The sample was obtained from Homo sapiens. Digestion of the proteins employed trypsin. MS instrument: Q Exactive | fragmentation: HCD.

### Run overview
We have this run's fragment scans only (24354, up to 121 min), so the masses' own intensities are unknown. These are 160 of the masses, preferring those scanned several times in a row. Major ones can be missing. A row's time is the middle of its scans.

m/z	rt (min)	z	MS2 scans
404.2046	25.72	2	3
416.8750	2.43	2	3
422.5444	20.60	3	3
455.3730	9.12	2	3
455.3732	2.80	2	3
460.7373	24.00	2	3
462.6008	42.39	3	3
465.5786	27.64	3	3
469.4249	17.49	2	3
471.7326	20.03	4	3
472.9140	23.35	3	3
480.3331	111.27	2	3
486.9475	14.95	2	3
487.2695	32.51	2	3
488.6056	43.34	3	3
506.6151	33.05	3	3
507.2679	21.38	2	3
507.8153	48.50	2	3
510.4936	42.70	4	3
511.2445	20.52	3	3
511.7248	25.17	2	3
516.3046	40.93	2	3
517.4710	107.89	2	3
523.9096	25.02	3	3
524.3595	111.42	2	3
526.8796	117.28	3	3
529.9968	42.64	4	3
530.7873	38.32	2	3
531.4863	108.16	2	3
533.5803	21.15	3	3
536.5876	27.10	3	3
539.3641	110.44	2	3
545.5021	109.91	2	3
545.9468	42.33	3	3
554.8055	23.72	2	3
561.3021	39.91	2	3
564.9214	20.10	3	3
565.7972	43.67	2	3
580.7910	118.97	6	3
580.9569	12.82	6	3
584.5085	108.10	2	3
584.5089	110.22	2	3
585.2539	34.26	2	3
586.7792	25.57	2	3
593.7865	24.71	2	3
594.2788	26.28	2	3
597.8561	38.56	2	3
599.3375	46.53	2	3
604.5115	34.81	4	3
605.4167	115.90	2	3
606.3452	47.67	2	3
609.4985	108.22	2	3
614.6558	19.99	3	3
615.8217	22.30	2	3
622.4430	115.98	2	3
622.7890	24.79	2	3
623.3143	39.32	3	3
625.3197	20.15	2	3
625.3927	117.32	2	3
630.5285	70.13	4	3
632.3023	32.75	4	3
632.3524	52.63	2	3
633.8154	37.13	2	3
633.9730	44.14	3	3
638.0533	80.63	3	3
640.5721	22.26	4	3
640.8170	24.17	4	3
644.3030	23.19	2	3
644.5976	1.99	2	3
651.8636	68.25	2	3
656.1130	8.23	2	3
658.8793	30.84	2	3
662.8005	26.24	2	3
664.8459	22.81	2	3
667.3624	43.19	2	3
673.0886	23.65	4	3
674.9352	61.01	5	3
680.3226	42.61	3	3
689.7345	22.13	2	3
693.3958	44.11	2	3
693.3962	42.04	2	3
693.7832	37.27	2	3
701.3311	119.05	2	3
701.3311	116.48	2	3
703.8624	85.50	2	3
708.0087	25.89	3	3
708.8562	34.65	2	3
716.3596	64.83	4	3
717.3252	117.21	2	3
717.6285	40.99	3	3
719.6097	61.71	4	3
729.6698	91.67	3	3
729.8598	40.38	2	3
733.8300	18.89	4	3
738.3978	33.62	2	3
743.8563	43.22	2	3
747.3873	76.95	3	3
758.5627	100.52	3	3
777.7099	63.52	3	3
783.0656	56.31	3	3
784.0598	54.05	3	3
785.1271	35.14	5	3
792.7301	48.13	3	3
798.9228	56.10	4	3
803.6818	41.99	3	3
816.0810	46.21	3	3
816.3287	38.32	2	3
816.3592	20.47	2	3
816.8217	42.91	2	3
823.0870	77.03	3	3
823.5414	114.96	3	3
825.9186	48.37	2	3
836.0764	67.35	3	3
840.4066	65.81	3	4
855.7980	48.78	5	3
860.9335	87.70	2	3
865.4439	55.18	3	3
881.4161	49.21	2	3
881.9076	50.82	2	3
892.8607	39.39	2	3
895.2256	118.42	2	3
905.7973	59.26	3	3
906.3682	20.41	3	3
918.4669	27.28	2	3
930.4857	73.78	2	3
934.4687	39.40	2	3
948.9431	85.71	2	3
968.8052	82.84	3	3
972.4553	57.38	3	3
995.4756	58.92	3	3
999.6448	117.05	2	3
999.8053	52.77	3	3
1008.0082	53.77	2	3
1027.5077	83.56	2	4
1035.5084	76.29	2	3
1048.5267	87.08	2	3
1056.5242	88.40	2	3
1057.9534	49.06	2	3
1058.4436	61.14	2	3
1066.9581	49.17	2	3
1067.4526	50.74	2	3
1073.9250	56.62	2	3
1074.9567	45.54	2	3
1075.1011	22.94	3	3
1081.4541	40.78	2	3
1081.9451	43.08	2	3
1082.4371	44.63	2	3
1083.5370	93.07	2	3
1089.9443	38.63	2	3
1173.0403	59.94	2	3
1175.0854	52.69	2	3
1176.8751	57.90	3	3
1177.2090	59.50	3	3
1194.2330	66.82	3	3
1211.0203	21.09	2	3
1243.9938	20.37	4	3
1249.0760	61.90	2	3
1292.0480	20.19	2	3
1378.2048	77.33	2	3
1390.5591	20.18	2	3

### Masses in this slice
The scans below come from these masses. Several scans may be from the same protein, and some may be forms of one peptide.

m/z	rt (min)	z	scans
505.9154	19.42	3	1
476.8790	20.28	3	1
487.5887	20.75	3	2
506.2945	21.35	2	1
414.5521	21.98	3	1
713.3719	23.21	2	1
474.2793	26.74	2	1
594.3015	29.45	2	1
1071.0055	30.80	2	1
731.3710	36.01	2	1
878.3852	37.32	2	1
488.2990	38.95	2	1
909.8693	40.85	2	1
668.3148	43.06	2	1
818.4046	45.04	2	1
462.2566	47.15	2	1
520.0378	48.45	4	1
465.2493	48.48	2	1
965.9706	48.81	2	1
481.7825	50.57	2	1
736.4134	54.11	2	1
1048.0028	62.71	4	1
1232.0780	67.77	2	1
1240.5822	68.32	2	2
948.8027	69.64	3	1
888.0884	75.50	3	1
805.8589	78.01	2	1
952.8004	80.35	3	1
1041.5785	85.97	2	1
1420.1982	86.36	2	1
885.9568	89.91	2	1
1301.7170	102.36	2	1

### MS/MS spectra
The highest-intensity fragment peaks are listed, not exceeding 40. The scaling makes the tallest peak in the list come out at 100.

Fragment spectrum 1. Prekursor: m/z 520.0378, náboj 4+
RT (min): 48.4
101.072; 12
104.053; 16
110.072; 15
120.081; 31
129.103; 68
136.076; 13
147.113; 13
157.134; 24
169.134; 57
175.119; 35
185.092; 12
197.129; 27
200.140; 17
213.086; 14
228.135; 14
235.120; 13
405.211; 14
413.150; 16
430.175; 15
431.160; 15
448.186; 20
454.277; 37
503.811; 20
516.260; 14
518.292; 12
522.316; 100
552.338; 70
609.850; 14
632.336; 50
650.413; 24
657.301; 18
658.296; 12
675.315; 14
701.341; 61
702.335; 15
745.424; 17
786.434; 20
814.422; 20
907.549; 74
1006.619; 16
Ion assignments: 175.12: y1; 522.32: y4; 650.41: y5; 907.55: y8; 454.28: y8(2+); 1006.62: y9; 503.81: y9(2+); 552.34: y10(2+); 609.85: y11(2+); 448.19: b4; 675.32: b6; 430.18: b4-H2O; 431.16: b4-NH3; 657.30: b6-H2O; 101.07: a1; 169.13: int PV-CO; 185.09: int DP-CO; 197.13: int PV; 200.14: int LN-CO; 213.09: int DP; 228.14: int LN; 235.12: int PH; 104.05: Imm-M; 110.07: Imm-H
Best candidate: QSMTLNLADPVGSLKPHLR, probability 0.99
Protein: Transcription factor Jun (JUN, P05412)

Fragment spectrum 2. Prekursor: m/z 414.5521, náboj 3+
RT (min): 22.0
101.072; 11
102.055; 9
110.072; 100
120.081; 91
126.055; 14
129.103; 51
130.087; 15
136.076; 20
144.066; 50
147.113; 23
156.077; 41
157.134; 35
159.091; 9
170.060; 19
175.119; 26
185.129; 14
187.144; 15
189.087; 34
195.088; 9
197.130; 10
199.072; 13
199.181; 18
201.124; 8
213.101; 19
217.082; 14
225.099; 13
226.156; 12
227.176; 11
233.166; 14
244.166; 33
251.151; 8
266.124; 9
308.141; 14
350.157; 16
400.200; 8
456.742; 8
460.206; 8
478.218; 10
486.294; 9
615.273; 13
Ion assignments: 156.08: y1; 213.10: y2; 350.16: y3; 478.22: y4; 615.27: y5; 308.14: y5(2+); 400.20: y7(2+); 456.74: y8(2+); 217.08: b2; 195.09: y2-H2O; 460.21: y4-H2O; 199.07: b2-H2O; 189.09: a2; 101.07: Imm-Q; 110.07: Imm-H
Best candidate: DTLLALHQHGH, probability 0.99
Protein: Interferon regulatory factor 2-binding protein 2 (IRF2BP2, Q7Z5L9)

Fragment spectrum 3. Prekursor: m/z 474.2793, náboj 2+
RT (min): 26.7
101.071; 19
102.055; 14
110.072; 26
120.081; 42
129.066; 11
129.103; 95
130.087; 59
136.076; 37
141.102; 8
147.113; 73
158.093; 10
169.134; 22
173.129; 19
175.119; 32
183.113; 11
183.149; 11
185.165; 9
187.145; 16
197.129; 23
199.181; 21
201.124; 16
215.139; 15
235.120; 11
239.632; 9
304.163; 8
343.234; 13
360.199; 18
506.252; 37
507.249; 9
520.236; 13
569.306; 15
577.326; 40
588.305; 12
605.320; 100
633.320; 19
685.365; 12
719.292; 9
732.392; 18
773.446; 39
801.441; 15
Ion assignments: 147.11: y1; 343.23: y3; 506.25: b3; 605.32: b4; 801.44: b6; 129.10: y1-H2O; 130.09: y1-NH3; 577.33: a4; 773.45: a6; 136.08: Imm-Y
Best candidate: RWYVPVK, probability 0.85; something else, probability 0.15
Protein: Phosphatidylinositol-glycan-specific phospholipase D (GPLD1, P80108)

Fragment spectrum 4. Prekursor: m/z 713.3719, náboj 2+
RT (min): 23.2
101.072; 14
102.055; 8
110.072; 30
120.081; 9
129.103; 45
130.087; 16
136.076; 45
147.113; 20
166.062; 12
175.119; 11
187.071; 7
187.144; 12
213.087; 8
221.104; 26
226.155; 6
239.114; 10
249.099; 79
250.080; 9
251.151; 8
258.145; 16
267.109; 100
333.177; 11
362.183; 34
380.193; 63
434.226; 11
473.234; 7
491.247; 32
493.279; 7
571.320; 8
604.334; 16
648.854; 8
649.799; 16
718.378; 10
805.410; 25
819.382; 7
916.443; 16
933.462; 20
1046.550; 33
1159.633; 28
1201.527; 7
Ion assignments: 147.11: y1; 333.18: y3; 434.23: y4; 491.25: y5; 604.33: y6; 718.38: y7; 805.41: y8; 933.46: y9; 1046.55: y10; 1159.63: y11; 648.85: y12(2+); 267.11: b2; 380.19: b3; 493.28: b4; 129.10: y1-H2O; 130.09: y1-NH3; 258.15: y2-H2O; 473.23: y5-H2O; 916.44: y9-NH3; 571.32: y11-H2O(2+); 249.10: b2-H2O; 362.18: b3-H2O; 102.06: a1; 239.11: a2; 187.07: int GE; 251.15: int HL; 101.07: Imm-Q; 110.07: Imm-H
Best candidate: EHLLQSNIGTGEK, probability 0.99
Protein: E3 ubiquitin-protein ligase BRE1A (RNF20, Q5VTR2)

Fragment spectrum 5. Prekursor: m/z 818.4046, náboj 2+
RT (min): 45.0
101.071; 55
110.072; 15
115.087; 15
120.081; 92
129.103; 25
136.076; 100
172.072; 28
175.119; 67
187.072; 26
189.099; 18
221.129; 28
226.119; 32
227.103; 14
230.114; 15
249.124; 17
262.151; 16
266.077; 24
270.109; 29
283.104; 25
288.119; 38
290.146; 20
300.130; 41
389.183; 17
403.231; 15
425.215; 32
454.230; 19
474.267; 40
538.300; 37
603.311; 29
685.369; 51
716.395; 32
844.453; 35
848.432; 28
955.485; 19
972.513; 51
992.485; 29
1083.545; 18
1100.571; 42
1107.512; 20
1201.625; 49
Ion assignments: 175.12: y1; 290.15: y2; 403.23: y3; 474.27: y4; 603.31: y5; 716.40: y6; 844.45: y7; 972.51: y8; 1100.57: y9; 1201.63: y10; 187.07: b2; 288.12: b3; 955.49: y8-NH3; 1083.55: y9-NH3; 270.11: b3-H2O; 221.13: int TF-CO; 230.11: int TQ; 249.12: int TF; 101.07: Imm-Q; 120.08: Imm-F
Best candidate: ADTFTQQQLEALDR, probability 0.99
Protein: Paired box protein Pax-2 (PAX2, Q02962)

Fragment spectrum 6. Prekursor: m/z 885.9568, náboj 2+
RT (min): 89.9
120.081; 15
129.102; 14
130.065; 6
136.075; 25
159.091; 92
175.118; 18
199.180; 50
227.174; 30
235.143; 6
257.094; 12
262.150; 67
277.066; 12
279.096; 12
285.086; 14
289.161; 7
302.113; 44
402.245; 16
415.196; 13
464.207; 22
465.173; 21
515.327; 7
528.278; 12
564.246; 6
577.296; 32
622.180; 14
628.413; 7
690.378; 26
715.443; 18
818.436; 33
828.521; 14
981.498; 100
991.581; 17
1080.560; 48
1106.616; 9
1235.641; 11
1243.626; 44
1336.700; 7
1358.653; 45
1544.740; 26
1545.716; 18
Ion assignments: 175.12: y1; 262.15: y2; 464.21: y4; 577.30: y5; 690.38: y6; 818.44: y7; 981.50: y8; 1080.56: y9; 1243.63: y10; 1358.65: y11; 1544.74: y12; 227.17: b2; 528.28: b4; 199.18: a2; 279.10: int DY; 302.11: int WD; 415.20: int LWD; 465.17: int WDY; 564.25: int WDYV; 136.08: Imm-Y; 159.09: Imm-W
Best candidate: LLWDYVYQLLSDSR, probability 0.99
Protein: Transcription factor ETV6 (ETV6, P41212)

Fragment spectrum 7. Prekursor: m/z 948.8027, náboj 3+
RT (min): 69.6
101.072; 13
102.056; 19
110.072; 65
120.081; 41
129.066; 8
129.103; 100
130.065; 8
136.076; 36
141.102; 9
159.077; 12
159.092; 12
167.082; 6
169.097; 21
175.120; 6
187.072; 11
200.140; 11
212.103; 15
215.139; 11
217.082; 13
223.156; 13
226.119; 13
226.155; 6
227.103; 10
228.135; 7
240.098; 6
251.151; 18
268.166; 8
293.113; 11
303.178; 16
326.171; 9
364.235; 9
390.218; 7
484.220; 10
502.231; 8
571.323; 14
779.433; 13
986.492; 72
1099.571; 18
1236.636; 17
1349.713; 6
Ion assignments: 175.12: y1; 303.18: y2; 986.49: y8; 1099.57: y9; 1236.64: y10; 1349.71: y11; 502.23: b4; 484.22: b4-H2O; 200.14: int NL-CO; 212.10: int PN; 215.14: int LT; 223.16: int LH-CO; 226.12: int N[Ammonia-loss]K; 228.14: int NL; 251.15: int LH; 293.11: int YE; 364.24: int ILH; 101.07: Imm-Q; 102.06: Imm-E; 110.07: Imm-H; 120.08: Imm-F; 136.08: Imm-Y
Best candidate: FN[Ammonia-loss]KEQQNAFYEILHLPNLTEEQR, probability 0.30; something else, probability 0.70
Protein: Immunoglobulin G-binding protein A (spa, P38507, Staphylococcus aureus), a common contaminant, if the peptide is right

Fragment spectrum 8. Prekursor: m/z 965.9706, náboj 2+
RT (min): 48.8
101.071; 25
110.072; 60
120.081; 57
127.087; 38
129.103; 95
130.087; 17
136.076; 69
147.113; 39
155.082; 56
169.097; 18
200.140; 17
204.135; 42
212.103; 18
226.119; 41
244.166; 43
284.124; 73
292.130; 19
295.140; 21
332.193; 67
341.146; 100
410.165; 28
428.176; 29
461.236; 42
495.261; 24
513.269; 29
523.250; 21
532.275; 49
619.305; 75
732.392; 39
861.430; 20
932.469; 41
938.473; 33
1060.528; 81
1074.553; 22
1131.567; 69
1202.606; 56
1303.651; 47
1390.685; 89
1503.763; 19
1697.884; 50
Ion assignments: 147.11: y1; 204.14: y2; 332.19: y4; 461.24: y5; 532.28: y6; 619.31: y7; 732.39: y8; 861.43: y9; 932.47: y10; 1060.53: y12; 1131.57: y13; 1202.61: y14; 1303.65: y15; 1390.69: y16; 1503.76: y17; 155.08: b2; 226.12: b3; 341.15: b4; 428.18: b5; 129.10: y1-H2O; 130.09: y1-NH3; 410.17: b5-H2O; 523.25: b6-H2O; 127.09: a2; 169.10: int PA; 284.12: int PAD
Best candidate: GPADSLSTAAGAAELSAEGAGK, probability 0.99
Protein: Interferon regulatory factor 2-binding protein 2 (IRF2BP2, Q7Z5L9)

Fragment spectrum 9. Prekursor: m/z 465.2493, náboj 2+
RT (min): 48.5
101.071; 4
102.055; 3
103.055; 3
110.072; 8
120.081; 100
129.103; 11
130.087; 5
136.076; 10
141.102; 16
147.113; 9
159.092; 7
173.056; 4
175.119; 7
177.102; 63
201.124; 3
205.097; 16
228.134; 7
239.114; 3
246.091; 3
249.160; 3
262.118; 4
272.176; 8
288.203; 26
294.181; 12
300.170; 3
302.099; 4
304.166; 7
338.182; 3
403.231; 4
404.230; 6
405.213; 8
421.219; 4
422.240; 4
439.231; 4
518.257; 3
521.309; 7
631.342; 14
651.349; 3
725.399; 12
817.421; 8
Ion assignments: 147.11: y1; 294.18: y2; 422.24: y3; 521.31: y4; 725.40: y6; 205.10: b2; 262.12: b3; 129.10: y1-H2O; 130.09: y1-NH3; 404.23: y3-H2O; 405.21: y3-NH3; 651.35: y5-NH3; 177.10: a2; 228.13: int VQ; 304.17: int GFV; 101.07: Imm-Q; 120.08: Imm-F
Best candidate: GFGFVQFK, probability 0.99
Protein: RNA-binding protein 28 (RBM28, Q9NW13)

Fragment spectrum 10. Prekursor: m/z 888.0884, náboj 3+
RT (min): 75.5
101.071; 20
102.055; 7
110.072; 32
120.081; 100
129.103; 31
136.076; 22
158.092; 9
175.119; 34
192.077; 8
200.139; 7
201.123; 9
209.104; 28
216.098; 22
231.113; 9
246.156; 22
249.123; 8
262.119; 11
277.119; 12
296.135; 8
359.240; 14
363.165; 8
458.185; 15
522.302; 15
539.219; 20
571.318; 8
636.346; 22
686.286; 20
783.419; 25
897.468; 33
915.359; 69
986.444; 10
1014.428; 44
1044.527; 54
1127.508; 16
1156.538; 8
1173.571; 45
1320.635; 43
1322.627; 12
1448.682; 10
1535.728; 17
Ion assignments: 175.12: y1; 246.16: y2; 359.24: y3; 522.30: y4; 636.35: y5; 783.42: y6; 897.47: y7; 1044.53: y8; 1173.57: y9; 1320.64: y10; 1448.68: y11; 1535.73: y12; 209.10: b2; 296.14: b3; 539.22: b6; 686.29: b7; 915.36: b10; 458.19: b10(2+); 1014.43: b11; 1127.51: b12; 158.09: y1-NH3; 1156.54: y9-NH3; 201.12: int LS; 216.10: int SQ; 249.12: int FE-CO; 262.12: int FN; 277.12: int FE; 363.17: int SQF; 101.07: Imm-Q; 102.06: Imm-E; 110.07: Imm-H; 120.08: Imm-F; 136.08: Imm-Y
Best candidate: AHSAGDFGGDVLSQFEFNFNYLAR, probability 0.99
Protein: Phosphatidylinositol-glycan-specific phospholipase D (GPLD1, P80108)

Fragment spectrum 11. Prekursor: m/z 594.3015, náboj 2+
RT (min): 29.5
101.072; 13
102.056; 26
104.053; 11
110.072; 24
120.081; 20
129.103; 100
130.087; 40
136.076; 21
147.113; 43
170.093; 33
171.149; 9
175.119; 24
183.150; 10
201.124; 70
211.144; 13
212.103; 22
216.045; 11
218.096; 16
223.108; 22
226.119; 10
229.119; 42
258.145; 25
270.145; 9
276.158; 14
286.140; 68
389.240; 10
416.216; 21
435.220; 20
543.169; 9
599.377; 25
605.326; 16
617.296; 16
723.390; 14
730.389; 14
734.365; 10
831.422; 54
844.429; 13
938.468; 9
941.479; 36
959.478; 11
Ion assignments: 147.11: y1; 435.22: y5; 605.33: y7; 734.37: y8; 831.42: y9; 416.22: y9(2+); 959.48: y11; 229.12: b2; 286.14: b3; 129.10: y1-H2O; 130.09: y1-NH3; 201.12: a2; 258.15: a3; 226.12: int GAP; 102.06: Imm-E
Best candidate: DLGAPEGIGSGSK, probability 0.99
Protein: Isoform 5 of Immunoglobulin-like and fibronectin type III domain-containing protein 1 (IGFN1, Q86VF2-5)

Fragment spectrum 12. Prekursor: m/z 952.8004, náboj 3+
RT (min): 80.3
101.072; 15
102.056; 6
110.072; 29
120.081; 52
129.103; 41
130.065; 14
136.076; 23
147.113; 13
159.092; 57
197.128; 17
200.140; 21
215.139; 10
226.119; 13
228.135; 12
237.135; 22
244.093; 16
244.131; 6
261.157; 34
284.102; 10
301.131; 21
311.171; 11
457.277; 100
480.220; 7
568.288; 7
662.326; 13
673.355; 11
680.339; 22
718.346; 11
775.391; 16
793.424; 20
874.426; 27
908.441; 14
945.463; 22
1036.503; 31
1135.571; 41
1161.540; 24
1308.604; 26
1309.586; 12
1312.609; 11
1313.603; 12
Ion assignments: 147.11: y1; 261.16: y2; 457.28: y4; 673.36: y6; 874.43: y8; 945.46: y9; 1161.54: y11; 1308.60: y12; 237.14: b2; 480.22: b4; 680.34: b6; 793.42: b7; 908.44: b8; 1036.50: b9; 1135.57: b10; 568.29: b10(2+); 718.35: b12(2+); 129.10: y1-H2O; 244.13: y2-NH3; 662.33: b6-H2O; 197.13: int PV; 200.14: int QV-CO; 228.14: int QV; 244.09: int NE; 301.13: int WN; 311.17: int PVN; 101.07: Imm-Q; 102.06: Imm-E; 110.07: Imm-H; 120.08: Imm-F; 159.09: Imm-W
Best candidate: VHNESILDQVWNIFSEASNSEPVNK, probability 0.99
Protein: Cell growth-regulating nucleolar protein (LYAR, Q9NX58)

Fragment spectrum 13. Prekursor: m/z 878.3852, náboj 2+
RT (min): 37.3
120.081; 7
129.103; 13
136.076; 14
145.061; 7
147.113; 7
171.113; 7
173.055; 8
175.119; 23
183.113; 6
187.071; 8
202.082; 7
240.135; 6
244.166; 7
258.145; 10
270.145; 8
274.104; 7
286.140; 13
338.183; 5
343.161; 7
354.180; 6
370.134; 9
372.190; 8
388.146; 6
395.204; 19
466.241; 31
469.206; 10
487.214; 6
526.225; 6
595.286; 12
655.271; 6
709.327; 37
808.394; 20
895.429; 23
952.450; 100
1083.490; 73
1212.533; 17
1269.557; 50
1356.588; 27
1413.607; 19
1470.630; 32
Ion assignments: 175.12: y1; 338.18: y2; 395.20: y3; 466.24: y4; 595.29: y5; 709.33: y6; 808.39: y7; 895.43: y8; 952.45: y9; 1083.49: y10; 1212.53: y11; 1269.56: y12; 1356.59: y13; 1413.61: y14; 1470.63: y15; 173.06: b2; 286.14: b3; 343.16: b4; 487.21: b6; 469.21: b6-H2O; 526.23: b7-H2O; 655.27: b8-H2O; 145.06: a2; 258.15: a3; 171.11: int GL; 187.07: int GE; 202.08: int GGS; 274.10: int SGE; 136.08: Imm-Y
Best candidate: DGLGGSGEMGSVNEAGYR, probability 0.99
Protein: Isoform 5 of Immunoglobulin-like and fibronectin type III domain-containing protein 1 (IGFN1, Q86VF2-5)

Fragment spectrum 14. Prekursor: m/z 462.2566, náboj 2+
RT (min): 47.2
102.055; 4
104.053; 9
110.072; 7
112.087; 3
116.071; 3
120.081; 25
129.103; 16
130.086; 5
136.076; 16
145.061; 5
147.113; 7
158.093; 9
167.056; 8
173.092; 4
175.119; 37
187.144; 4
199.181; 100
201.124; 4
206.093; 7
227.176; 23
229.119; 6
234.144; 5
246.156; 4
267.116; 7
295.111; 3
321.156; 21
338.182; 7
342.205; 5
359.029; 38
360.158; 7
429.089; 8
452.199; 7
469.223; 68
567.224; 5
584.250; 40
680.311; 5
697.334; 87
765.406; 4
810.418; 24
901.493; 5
Ion assignments: 175.12: y1; 338.18: y2; 469.22: y3; 584.25: y4; 697.33: y5; 810.42: y6; 227.18: b2; 158.09: y1-NH3; 321.16: y2-NH3; 452.20: y3-NH3; 567.22: y4-NH3; 680.31: y5-NH3; 199.18: a2; 201.12: int LD-CO; 229.12: int LD; 267.12: int MY-CO; 295.11: int MY; 342.21: int LLD; 360.16: int LDM; 104.05: Imm-M; 112.09: Imm-R-NH3; 136.08: Imm-Y
Best candidate: LLLDMYR, probability 0.98
Protein: E3 ubiquitin-protein ligase BRE1A (RNF20, Q5VTR2) (or a close relative)

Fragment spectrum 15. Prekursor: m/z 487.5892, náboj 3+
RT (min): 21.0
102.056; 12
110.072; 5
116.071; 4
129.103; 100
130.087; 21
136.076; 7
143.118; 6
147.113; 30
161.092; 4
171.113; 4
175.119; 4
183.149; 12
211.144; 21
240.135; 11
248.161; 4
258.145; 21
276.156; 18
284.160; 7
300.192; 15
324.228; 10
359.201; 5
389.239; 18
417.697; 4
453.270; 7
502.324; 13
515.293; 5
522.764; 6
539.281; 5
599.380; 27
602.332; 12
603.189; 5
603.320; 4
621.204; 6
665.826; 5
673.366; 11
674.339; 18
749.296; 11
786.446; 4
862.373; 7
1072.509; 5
Ion assignments: 147.11: y1; 389.24: y3; 502.32: y4; 674.34: y11(2+); 129.10: y1-H2O; 130.09: y1-NH3; 665.83: y11-NH3(2+); 102.06: Imm-E
Best candidate: LEFPLDEDLELK, probability 0.70; LEFPLDEDLLEK, probability 0.20
Protein: Zinc finger and BTB domain-containing protein 12 (ZBTB12, Q9Y330), if the peptide is right

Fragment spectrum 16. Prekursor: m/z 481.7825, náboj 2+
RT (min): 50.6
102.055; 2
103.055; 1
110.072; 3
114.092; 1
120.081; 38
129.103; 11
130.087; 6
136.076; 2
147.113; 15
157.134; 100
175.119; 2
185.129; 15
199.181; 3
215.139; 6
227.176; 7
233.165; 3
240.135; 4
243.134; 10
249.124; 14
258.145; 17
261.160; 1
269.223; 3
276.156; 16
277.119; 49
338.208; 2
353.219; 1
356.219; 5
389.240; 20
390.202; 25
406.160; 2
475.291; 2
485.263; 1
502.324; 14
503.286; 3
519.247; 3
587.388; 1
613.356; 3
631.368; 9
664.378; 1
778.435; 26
Ion assignments: 147.11: y1; 276.16: y2; 389.24: y3; 502.32: y4; 631.37: y5; 778.44: y6; 185.13: b2; 129.10: y1-H2O; 130.09: y1-NH3; 258.15: y2-H2O; 613.36: y5-H2O; 157.13: a2; 199.18: int IL-CO; 215.14: int EI-CO; 227.18: int IL; 233.17: int IF-CO; 243.13: int EI; 249.12: int FE-CO; 261.16: int IF; 277.12: int FE; 338.21: int EIL-H2O; 356.22: int EIL; 390.20: int IFE; 485.26: int EILE; 503.29: int IFEI; 102.06: Imm-E; 120.08: Imm-F
Best candidate: AIFEILEK, probability 0.99
Protein: Bifunctional phosphoribosylaminoimidazole carboxylase/phosphoribosylaminoimidazole succinocarboxamide synthetase (PAICS, P22234)

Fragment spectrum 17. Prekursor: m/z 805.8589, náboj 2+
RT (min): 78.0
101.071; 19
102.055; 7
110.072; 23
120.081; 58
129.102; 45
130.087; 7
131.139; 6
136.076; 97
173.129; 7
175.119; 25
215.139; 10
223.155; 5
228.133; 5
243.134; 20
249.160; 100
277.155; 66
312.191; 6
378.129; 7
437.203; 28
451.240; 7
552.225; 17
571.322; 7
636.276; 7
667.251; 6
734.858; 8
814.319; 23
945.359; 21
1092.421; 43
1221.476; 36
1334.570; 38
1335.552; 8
Ion assignments: 175.12: y1; 437.20: y3; 552.23: y4; 667.25: y5; 814.32: y6; 945.36: y7; 1092.42: y8; 1221.48: y9; 1334.57: y10; 277.16: b2; 249.16: a2; 215.14: int LE-CO; 243.13: int LE; 378.13: int FDD; 102.06: Imm-E; 120.08: Imm-F; 136.08: Imm-Y
Best candidate: LYLEFMFDDMMR, probability 0.99
Protein: LIM domain-binding protein 1 (LDB1, Q86U70)

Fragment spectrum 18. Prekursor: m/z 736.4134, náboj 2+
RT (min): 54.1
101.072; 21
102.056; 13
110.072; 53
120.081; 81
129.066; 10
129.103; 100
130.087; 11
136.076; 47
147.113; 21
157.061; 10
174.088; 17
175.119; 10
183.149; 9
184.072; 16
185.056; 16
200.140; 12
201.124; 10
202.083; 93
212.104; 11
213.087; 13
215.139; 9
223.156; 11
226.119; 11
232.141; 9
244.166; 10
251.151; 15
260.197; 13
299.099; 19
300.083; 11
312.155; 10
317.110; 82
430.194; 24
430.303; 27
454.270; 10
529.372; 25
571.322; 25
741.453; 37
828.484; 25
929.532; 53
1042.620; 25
Ion assignments: 147.11: y1; 260.20: y2; 430.30: y4; 529.37: y5; 741.45: y7; 828.48: y8; 929.53: y9; 1042.62: y10; 202.08: b2; 317.11: b3; 430.19: b4; 129.10: y1-H2O; 130.09: y1-NH3; 184.07: b2-H2O; 185.06: b2-NH3; 299.10: b3-H2O; 300.08: b3-NH3; 174.09: a2; 213.09: int PD; 215.14: int LT; 312.16: int PDV
Best candidate: NSDLLTSPDVGLLK, probability 0.90
Protein: Transcription factor Jun (JUN, P05412)

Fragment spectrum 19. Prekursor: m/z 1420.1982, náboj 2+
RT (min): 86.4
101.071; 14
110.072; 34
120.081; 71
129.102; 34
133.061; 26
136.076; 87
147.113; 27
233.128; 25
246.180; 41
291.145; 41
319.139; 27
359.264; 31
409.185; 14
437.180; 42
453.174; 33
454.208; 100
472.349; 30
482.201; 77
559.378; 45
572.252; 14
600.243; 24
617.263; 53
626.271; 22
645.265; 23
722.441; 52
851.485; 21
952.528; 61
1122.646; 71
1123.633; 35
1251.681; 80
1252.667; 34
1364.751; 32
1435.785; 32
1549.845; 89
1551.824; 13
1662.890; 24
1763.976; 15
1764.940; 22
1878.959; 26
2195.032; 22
Ion assignments: 147.11: y1; 246.18: y2; 359.26: y3; 472.35: y4; 559.38: y5; 722.44: y6; 851.49: y7; 952.53: y8; 1122.65: y10; 1251.68: y11; 1364.75: y12; 1435.79: y13; 1549.85: y14; 1763.98: y16; 482.20: b5; 645.27: b6; 129.10: y1-H2O; 454.21: a5; 319.14: int GGGF; 101.07: Imm-Q; 120.08: Imm-F; 136.08: Imm-Y
Best candidate: YGGGFYSTQDTINAIEGLTEYSLLVK, probability 0.90
Protein: Complement C5 (C5, P01031)

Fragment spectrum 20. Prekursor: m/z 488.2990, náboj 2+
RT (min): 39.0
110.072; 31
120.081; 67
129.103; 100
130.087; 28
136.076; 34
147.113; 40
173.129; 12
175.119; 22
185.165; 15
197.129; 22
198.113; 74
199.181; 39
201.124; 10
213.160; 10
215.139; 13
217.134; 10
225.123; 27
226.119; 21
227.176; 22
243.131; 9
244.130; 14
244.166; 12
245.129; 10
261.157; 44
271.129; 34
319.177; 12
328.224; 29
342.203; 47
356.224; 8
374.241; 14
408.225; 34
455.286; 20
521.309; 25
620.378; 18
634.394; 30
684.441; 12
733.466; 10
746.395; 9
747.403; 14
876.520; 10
Ion assignments: 147.11: y1; 261.16: y2; 408.23: y3; 521.31: y4; 620.38: y5; 733.47: y6; 455.29: b4; 129.10: y1-H2O; 130.09: y1-NH3; 244.13: y2-NH3; 225.12: b2-H2O; 215.14: a2; 328.22: a3; 120.08: Imm-F
Best candidate: ELLVIFNK, probability 0.99
Protein: Cell growth-regulating nucleolar protein (LYAR, Q9NX58)

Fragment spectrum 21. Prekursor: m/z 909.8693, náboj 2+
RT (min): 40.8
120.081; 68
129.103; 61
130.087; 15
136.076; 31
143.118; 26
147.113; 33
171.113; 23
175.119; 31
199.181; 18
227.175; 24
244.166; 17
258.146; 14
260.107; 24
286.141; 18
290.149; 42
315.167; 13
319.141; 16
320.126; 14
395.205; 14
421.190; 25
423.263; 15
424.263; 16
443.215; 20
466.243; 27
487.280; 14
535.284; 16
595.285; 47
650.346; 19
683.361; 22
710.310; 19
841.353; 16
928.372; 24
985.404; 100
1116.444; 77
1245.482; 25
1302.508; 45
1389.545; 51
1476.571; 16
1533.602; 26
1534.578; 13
Ion assignments: 175.12: y1; 395.21: y3; 466.24: y4; 595.29: y5; 710.31: y6; 841.35: y7; 928.37: y8; 985.40: y9; 1116.44: y10; 1245.48: y11; 1302.51: y12; 1389.55: y13; 1476.57: y14; 1533.60: y15; 286.14: b3; 258.15: a3; 143.12: int GL-CO; 171.11: int GL; 315.17: int GLGS; 136.08: Imm-Y
Best candidate: DGLGSSGEMGSMDEAGYR, probability 0.99
Protein: Isoform 5 of Immunoglobulin-like and fibronectin type III domain-containing protein 1 (IGFN1, Q86VF2-5)

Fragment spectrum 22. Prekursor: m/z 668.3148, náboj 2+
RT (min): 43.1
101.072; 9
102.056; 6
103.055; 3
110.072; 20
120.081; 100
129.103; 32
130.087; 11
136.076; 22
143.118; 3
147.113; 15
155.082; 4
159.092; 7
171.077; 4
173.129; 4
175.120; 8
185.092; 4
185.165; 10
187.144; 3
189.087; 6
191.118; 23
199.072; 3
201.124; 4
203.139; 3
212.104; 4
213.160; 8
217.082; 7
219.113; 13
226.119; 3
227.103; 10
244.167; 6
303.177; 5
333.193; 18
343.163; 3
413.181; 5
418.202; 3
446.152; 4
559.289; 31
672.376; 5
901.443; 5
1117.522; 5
Ion assignments: 147.11: y1; 333.19: y2; 559.29: y4; 672.38: y5; 901.44: y7; 1117.52: y9; 219.11: b2; 129.10: y1-H2O; 130.09: y1-NH3; 191.12: a2; 189.09: int SE-CO; 199.07: int SE-H2O; 217.08: int SE; 227.10: int PE; 343.16: int NDL; 413.18: int PEW; 446.15: int SEND; 102.06: Imm-E; 120.08: Imm-F; 159.09: Imm-W
Best candidate: FASENDLPEWK, probability 0.99
Protein: Ran-specific GTPase-activating protein (RANBP1, P43487)

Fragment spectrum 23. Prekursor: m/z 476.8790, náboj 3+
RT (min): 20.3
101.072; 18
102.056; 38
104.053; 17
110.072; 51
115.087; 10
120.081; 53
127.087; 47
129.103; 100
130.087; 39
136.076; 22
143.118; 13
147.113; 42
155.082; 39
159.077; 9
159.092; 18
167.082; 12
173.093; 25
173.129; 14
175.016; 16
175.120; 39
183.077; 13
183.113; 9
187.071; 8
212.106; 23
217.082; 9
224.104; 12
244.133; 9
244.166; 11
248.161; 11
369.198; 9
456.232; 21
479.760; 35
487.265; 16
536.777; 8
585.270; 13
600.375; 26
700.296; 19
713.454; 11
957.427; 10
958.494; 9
Ion assignments: 175.12: y1; 369.20: y3; 456.23: y4; 585.27: y5; 700.30: y6; 957.43: y9; 155.08: b2; 212.11: b3; 127.09: a2; 102.06: Imm-E; 104.05: Imm-M; 110.07: Imm-H
Best candidate: GPGEMGSLDESGHR, probability 0.99
Protein: Isoform 5 of Immunoglobulin-like and fibronectin type III domain-containing protein 1 (IGFN1, Q86VF2-5)

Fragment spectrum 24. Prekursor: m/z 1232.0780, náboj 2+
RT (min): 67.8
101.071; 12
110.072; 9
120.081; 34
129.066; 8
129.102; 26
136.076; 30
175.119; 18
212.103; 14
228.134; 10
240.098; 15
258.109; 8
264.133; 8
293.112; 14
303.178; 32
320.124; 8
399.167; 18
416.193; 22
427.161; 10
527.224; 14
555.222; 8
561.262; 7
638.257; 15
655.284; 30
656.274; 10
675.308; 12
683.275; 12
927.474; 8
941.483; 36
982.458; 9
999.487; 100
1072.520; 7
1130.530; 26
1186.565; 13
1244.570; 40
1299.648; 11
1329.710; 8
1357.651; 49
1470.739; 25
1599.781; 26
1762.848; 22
Ion assignments: 175.12: y1; 303.18: y2; 561.26: y4; 675.31: y5; 999.49: y8; 1130.53: y9; 1244.57: y10; 1357.65: y11; 1470.74: y12; 1599.78: y13; 1762.85: y14; 258.11: b2; 982.46: y8-NH3; 240.10: b2-H2O; 683.28: b6-H2O; 212.10: int PN; 228.13: int LN; 293.11: int YE; 101.07: Imm-Q; 120.08: Imm-F; 136.08: Imm-Y
Best candidate: EQQN[Ammonia-loss]AFYEILNMPNLNEEQR, probability 0.45; EQQ[Ammonia-loss]NAFYEILNMPNLNEEQR, probability 0.30; something else, probability 0.25
Protein: Immunoglobulin G-binding protein A (spa, P38507, Staphylococcus aureus), a common contaminant, if the peptide is right

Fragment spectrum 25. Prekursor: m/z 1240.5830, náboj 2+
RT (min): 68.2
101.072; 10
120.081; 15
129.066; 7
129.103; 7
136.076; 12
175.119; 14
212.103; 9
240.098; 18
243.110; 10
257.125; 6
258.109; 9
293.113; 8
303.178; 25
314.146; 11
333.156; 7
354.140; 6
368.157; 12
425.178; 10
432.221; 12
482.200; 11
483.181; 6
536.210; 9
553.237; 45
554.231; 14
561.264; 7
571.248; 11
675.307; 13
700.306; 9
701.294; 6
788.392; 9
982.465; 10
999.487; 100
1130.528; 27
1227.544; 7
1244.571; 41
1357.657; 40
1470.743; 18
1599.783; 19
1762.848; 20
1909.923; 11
Ion assignments: 175.12: y1; 303.18: y2; 432.22: y3; 561.26: y4; 675.31: y5; 788.39: y6; 999.49: y8; 1130.53: y9; 1244.57: y10; 1357.66: y11; 1470.74: y12; 1599.78: y13; 1762.85: y14; 1909.92: y15; 258.11: b2; 571.25: b5; 982.47: y8-NH3; 1227.54: y10-NH3; 240.10: b2-H2O; 368.16: b3-H2O; 482.20: b4-H2O; 483.18: b4-NH3; 553.24: b5-H2O; 700.31: b6-H2O; 701.29: b6-NH3; 212.10: int PN; 243.11: int QN; 257.13: int QQ; 293.11: int YE; 314.15: int QNA; 333.16: int NAF; 101.07: Imm-Q; 120.08: Imm-F; 136.08: Imm-Y
Best candidate: EQQNAFYEILNMPNLNEEQR, probability 0.99
Protein: Immunoglobulin G-binding protein A (spa, P38507, Staphylococcus aureus), a common contaminant

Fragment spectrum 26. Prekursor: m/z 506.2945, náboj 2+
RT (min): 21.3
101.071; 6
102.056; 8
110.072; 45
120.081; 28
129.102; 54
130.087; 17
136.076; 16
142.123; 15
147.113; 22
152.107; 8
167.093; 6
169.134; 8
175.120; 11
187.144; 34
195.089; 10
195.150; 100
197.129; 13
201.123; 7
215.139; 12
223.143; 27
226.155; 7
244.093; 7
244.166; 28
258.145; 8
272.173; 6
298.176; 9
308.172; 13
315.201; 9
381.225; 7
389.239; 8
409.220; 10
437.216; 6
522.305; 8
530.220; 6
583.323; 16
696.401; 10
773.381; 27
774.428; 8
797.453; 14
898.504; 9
Ion assignments: 147.11: y1; 389.24: y3; 583.32: y5; 696.40: y6; 797.45: y7; 898.50: y8; 215.14: b2; 129.10: y1-H2O; 130.09: y1-NH3; 258.15: y2-H2O; 197.13: b2-H2O; 298.18: b3-H2O; 187.14: a2; 308.17: int LGH; 409.22: int TLGH; 437.22: int GHLE; 102.06: Imm-E; 110.07: Imm-H
Best candidate: LTTLGHLEK, probability 0.99
Protein: Class E basic helix-loop-helix protein 40 (BHLHE40, O14503) (or a close relative)

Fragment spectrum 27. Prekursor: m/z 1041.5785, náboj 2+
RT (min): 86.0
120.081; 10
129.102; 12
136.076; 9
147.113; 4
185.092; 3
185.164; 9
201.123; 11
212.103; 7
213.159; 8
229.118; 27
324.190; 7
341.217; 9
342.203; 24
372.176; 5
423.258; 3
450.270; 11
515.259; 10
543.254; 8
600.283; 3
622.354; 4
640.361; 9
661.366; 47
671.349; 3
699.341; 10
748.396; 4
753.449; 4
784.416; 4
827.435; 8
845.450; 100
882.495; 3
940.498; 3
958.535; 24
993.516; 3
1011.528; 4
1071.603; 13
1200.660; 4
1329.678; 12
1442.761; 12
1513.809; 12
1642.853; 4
Ion assignments: 147.11: y1; 450.27: y4; 661.37: y6; 748.40: y7; 845.45: y8; 958.54: y9; 1200.66: y11; 1513.81: y14; 229.12: b2; 342.20: b3; 640.36: b6; 753.45: b7; 882.50: b8; 1011.53: b9; 129.10: y1-H2O; 827.44: y8-H2O; 324.19: b3-H2O; 423.26: b4-H2O; 622.35: b6-H2O; 993.52: b9-H2O; 201.12: a2; 185.09: int PS; 185.16: int VL-CO; 212.10: int PN; 213.16: int VL; 341.22: int LVQ; 372.18: int LEE; 515.26: int PNFGV; 543.25: int PSPNF; 120.08: Imm-F
Best candidate: EVLVQALEELLPSPNFGVK, probability 0.99
Protein: Hepatocyte nuclear factor 1-beta (HNF1B, P35680)

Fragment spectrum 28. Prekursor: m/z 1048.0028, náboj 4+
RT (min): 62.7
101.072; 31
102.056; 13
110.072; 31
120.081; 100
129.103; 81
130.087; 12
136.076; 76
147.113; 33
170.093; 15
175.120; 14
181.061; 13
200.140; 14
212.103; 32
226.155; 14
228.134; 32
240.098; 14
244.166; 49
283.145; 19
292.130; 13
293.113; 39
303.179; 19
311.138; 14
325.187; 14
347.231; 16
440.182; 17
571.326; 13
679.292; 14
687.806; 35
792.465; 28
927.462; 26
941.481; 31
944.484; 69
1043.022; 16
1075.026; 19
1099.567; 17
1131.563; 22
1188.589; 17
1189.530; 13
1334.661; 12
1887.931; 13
Ion assignments: 147.11: y1; 347.23: y3; 792.47: y7; 944.48: y16(2+); 1075.03: y18(2+); 1131.56: y19(2+); 1334.66: y33(3+); 1189.53: b10; 687.81: b12(2+); 129.10: y1-H2O; 130.09: y1-NH3; 1043.02: y18-CH4SO(2+); 1099.57: y19-CH4SO(2+); 679.29: b12-NH3(2+); 200.14: int LN-CO; 212.10: int PN; 228.13: int LN; 283.15: int FY-CO; 293.11: int YE; 311.14: int FY; 325.19: int PNL; 440.18: int FYE; 101.07: Imm-Q; 102.06: Imm-E; 120.08: Imm-F; 136.08: Imm-Y
Best candidate: ADNNFNKEQQNAFYEILNM[Oxidation]PNLNEEQRN[Deamidated]GFIQSLK selected as M+1, probability 0.75; ADNNFNKEQQNAFYEILNM[Oxidation]PN[Deamidated]LNEEQRNGFIQSLK selected as M+1, probability 0.05; something else, probability 0.20
Protein: Immunoglobulin G-binding protein A (spa, P38507, Staphylococcus aureus), a common contaminant

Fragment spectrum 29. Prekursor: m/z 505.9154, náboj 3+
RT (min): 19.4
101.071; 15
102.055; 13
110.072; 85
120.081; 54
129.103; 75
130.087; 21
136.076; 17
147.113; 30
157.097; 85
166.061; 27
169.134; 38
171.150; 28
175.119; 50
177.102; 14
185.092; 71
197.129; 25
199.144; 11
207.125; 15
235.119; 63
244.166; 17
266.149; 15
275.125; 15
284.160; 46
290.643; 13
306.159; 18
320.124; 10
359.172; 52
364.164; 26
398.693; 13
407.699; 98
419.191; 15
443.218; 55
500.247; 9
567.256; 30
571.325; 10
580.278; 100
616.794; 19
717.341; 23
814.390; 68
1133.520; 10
Ion assignments: 175.12: y1; 306.16: y2; 443.22: y3; 580.28: y4; 290.64: y4(2+); 717.34: y5; 359.17: y5(2+); 814.39: y6; 407.70: y6(2+); 1133.52: y9; 567.26: y9(2+); 616.79: y10(2+); 185.09: b2; 284.16: b3; 266.15: b3-H2O; 157.10: a2; 500.25: prec-NH3(3+); 169.13: int PV-CO; 171.15: int VV-CO; 197.13: int PV; 199.14: int VV; 207.13: int PH-CO; 235.12: int PH; 275.13: int HH; 320.12: int GFD; 419.19: int VGFD; 110.07: Imm-H; 120.08: Imm-F
Best candidate: SPVVGFDPHHHMR, probability 0.99
Protein: Transducin-like enhancer protein 4 (TLE4, Q04727)

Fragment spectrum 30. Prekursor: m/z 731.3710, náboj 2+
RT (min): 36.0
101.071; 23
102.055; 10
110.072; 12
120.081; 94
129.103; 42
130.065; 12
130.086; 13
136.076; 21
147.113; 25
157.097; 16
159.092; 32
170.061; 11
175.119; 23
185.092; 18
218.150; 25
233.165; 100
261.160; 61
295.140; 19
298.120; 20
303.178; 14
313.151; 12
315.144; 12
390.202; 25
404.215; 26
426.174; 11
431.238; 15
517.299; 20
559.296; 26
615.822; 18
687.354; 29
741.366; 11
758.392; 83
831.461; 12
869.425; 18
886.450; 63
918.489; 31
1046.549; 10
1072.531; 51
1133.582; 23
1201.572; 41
Ion assignments: 175.12: y1; 303.18: y2; 431.24: y3; 559.30: y4; 687.35: y5; 758.39: y6; 886.45: y7; 1072.53: y8; 1201.57: y9; 261.16: b2; 390.20: b3; 741.37: y6-NH3; 869.43: y7-NH3; 233.17: a2; 315.14: int WQ; 101.07: Imm-Q; 102.06: Imm-E; 120.08: Imm-F; 159.09: Imm-W
Best candidate: FLEWQAQQQQR, probability 0.99
Protein: Max-binding protein MNT (MNT, Q99583)
Likely also present: DDPSQSTNVLGEAK (2+), giving 147.11: y1; 218.15: y2; 404.22: y4; 517.30: y5; 831.46: y8; 918.49: y9; 1046.55: y10; 1133.58: y11

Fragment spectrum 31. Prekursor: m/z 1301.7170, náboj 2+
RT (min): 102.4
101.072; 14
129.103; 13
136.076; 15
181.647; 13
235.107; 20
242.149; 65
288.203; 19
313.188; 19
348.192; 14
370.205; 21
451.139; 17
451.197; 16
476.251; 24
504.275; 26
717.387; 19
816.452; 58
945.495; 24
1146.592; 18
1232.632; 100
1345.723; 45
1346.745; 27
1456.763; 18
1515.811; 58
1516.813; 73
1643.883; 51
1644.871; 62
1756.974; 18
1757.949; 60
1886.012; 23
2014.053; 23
Ion assignments: 288.20: y2; 504.28: y4; 816.45: y7; 945.50: y8; 1232.63: y11; 1345.72: y12; 1515.81: y14; 1644.87: y15; 1757.95: y16; 1886.01: y17; 2014.05: y18; 235.11: b2; 348.19: b3; 476.25: b4; 717.39: b6; 242.15: int LQ; 313.19: int ALQ; 370.21: int QLQ; 101.07: Imm-Q; 136.08: Imm-Y; 1516.81: y14+i
Best candidate: YALQLQQIQ[Deamidated]GLISSIEAQLSELR, probability 0.60; YALQLQQ[Deamidated]IQGLISSIEAQLSELR, probability 0.20; YALQLQQIQGLISSIEAQLSELR selected as M+1, probability 0.05
Protein: Keratin, type I cytoskeletal 13 (KRT13, P13646) (or a close relative), a common contaminant

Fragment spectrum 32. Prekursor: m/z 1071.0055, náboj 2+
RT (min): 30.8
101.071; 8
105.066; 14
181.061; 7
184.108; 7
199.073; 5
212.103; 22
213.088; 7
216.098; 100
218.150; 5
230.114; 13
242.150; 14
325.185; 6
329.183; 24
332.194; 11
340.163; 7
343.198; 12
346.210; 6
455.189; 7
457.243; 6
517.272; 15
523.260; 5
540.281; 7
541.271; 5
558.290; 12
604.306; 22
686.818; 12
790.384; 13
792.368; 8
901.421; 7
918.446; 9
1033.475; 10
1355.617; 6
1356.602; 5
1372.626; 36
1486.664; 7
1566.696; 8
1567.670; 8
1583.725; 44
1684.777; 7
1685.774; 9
Ion assignments: 218.15: y2; 332.19: y3; 517.27: y5; 604.31: y6; 790.38: y7; 918.45: y8; 1033.48: y9; 1372.63: y12; 686.82: y12(2+); 1486.66: y13; 1583.73: y14; 792.37: y14(2+); 1684.78: y15; 216.10: b2; 329.18: b3; 457.24: b4; 558.29: b5; 901.42: y8-NH3; 1355.62: y12-NH3; 1566.70: y14-NH3; 199.07: b2-NH3; 540.28: b5-H2O; 184.11: int PN-CO; 212.10: int PN; 230.11: int QT; 242.15: int QI; 340.16: int PNQ; 343.20: int IQT; 455.19: int PNQD; 101.07: Imm-Q; 1685.77: y15+i
Best candidate: SQIQTPNPNQDQWSGQNAK, probability 0.99
Protein: Semenogelin-2 (SEMG2, Q02383)

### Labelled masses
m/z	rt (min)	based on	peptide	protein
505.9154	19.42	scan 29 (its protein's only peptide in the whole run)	SPVVGFDPHHHMR	TLE4 (rests on one peptide)
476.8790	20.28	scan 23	GPGEMGSLDESGHR	IGFN1
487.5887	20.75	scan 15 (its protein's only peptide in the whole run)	LEFPLDEDLELK (uncertain)	ZBTB12, if the peptide is right (rests on one peptide)
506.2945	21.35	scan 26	LTTLGHLEK	BHLHE40 (or a close relative)
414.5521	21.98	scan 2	DTLLALHQHGH	IRF2BP2
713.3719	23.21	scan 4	EHLLQSNIGTGEK	RNF20
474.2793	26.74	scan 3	RWYVPVK	GPLD1
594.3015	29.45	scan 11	DLGAPEGIGSGSK	IGFN1
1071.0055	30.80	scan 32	SQIQTPNPNQDQWSGQNAK	SEMG2
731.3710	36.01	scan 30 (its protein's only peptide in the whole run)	FLEWQAQQQQR	MNT (rests on one peptide)
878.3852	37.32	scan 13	DGLGGSGEMGSVNEAGYR	IGFN1
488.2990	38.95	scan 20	ELLVIFNK	LYAR
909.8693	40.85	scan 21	DGLGSSGEMGSMDEAGYR	IGFN1
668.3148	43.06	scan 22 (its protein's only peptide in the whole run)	FASENDLPEWK	RANBP1 (rests on one peptide)
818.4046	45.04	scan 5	ADTFTQQQLEALDR	PAX2
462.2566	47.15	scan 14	LLLDMYR	RNF20 (or a close relative)
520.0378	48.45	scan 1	QSMTLNLADPVGSLKPHLR	JUN
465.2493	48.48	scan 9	GFGFVQFK	RBM28
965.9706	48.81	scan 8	GPADSLSTAAGAAELSAEGAGK	IRF2BP2
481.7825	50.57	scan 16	AIFEILEK	PAICS
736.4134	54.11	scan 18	NSDLLTSPDVGLLK	JUN
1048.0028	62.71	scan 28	ADNNFNKEQQNAFYEILNM[Oxidation]PNLNEEQRN[Deamidated]GFIQSLK selected as M+1 (uncertain)	spa of Staphylococcus aureus, a contaminant
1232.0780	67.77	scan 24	EQQN[Ammonia-loss]AFYEILNMPNLNEEQR (only a guess)	spa of Staphylococcus aureus, a contaminant, if the peptide is right
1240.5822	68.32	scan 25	EQQNAFYEILNMPNLNEEQR	spa of Staphylococcus aureus, a contaminant
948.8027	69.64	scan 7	FN[Ammonia-loss]KEQQNAFYEILHLPNLTEEQR (only a guess)	spa of Staphylococcus aureus, a contaminant, if the peptide is right
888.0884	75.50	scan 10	AHSAGDFGGDVLSQFEFNFNYLAR	GPLD1
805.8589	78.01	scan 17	LYLEFMFDDMMR	LDB1
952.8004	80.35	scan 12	VHNESILDQVWNIFSEASNSEPVNK	LYAR
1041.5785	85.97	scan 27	EVLVQALEELLPSPNFGVK	HNF1B
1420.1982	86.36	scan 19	YGGGFYSTQDTINAIEGLTEYSLLVK	C5
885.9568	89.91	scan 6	LLWDYVYQLLSDSR	ETV6
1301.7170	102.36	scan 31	YALQLQQIQ[Deamidated]GLISSIEAQLSELR (modification uncertain)	KRT13 (or a close relative), a contaminant

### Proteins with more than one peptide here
- Scans 1 and 18: 2 peptides of Transcription factor Jun (JUN, P05412). These scans cover residues 36-54 and 57-70 of its 331 residues.
- Scans 2 and 8: 2 peptides of Interferon regulatory factor 2-binding protein 2 (IRF2BP2, Q7Z5L9). These scans cover residues 268-289 and 307-317 of its 587 residues.
- Scans 3 and 10: 2 peptides of Phosphatidylinositol-glycan-specific phospholipase D (GPLD1, P80108). These scans cover residues 157-187 of its 840 residues.
- Scans 4 and 14: 2 peptides of E3 ubiquitin-protein ligase BRE1A (RNF20, Q5VTR2). These scans cover residues 645-651 and 809-821 of its 975 residues. 1 of the peptides could also come from a close relative.
- Scans 11, 13, 21 and 23: 4 peptides of Isoform 5 of Immunoglobulin-like and fibronectin type III domain-containing protein 1 (IGFN1, Q86VF2-5). These scans cover residues 1398-1411, 1586-1603, 1658-1675 and 2001-2013 of its 3708 residues.
- Scans 12 and 20: 2 peptides of Cell growth-regulating nucleolar protein (LYAR, Q9NX58). These scans cover residues 124-148 and 353-360 of its 379 residues.
- Scans 25 and 28: 2 peptides of Immunoglobulin G-binding protein A (spa, P38507, Staphylococcus aureus), a common contaminant. These scans cover residues 154-188 of its 508 residues. Scans 7 and 24 may belong here too.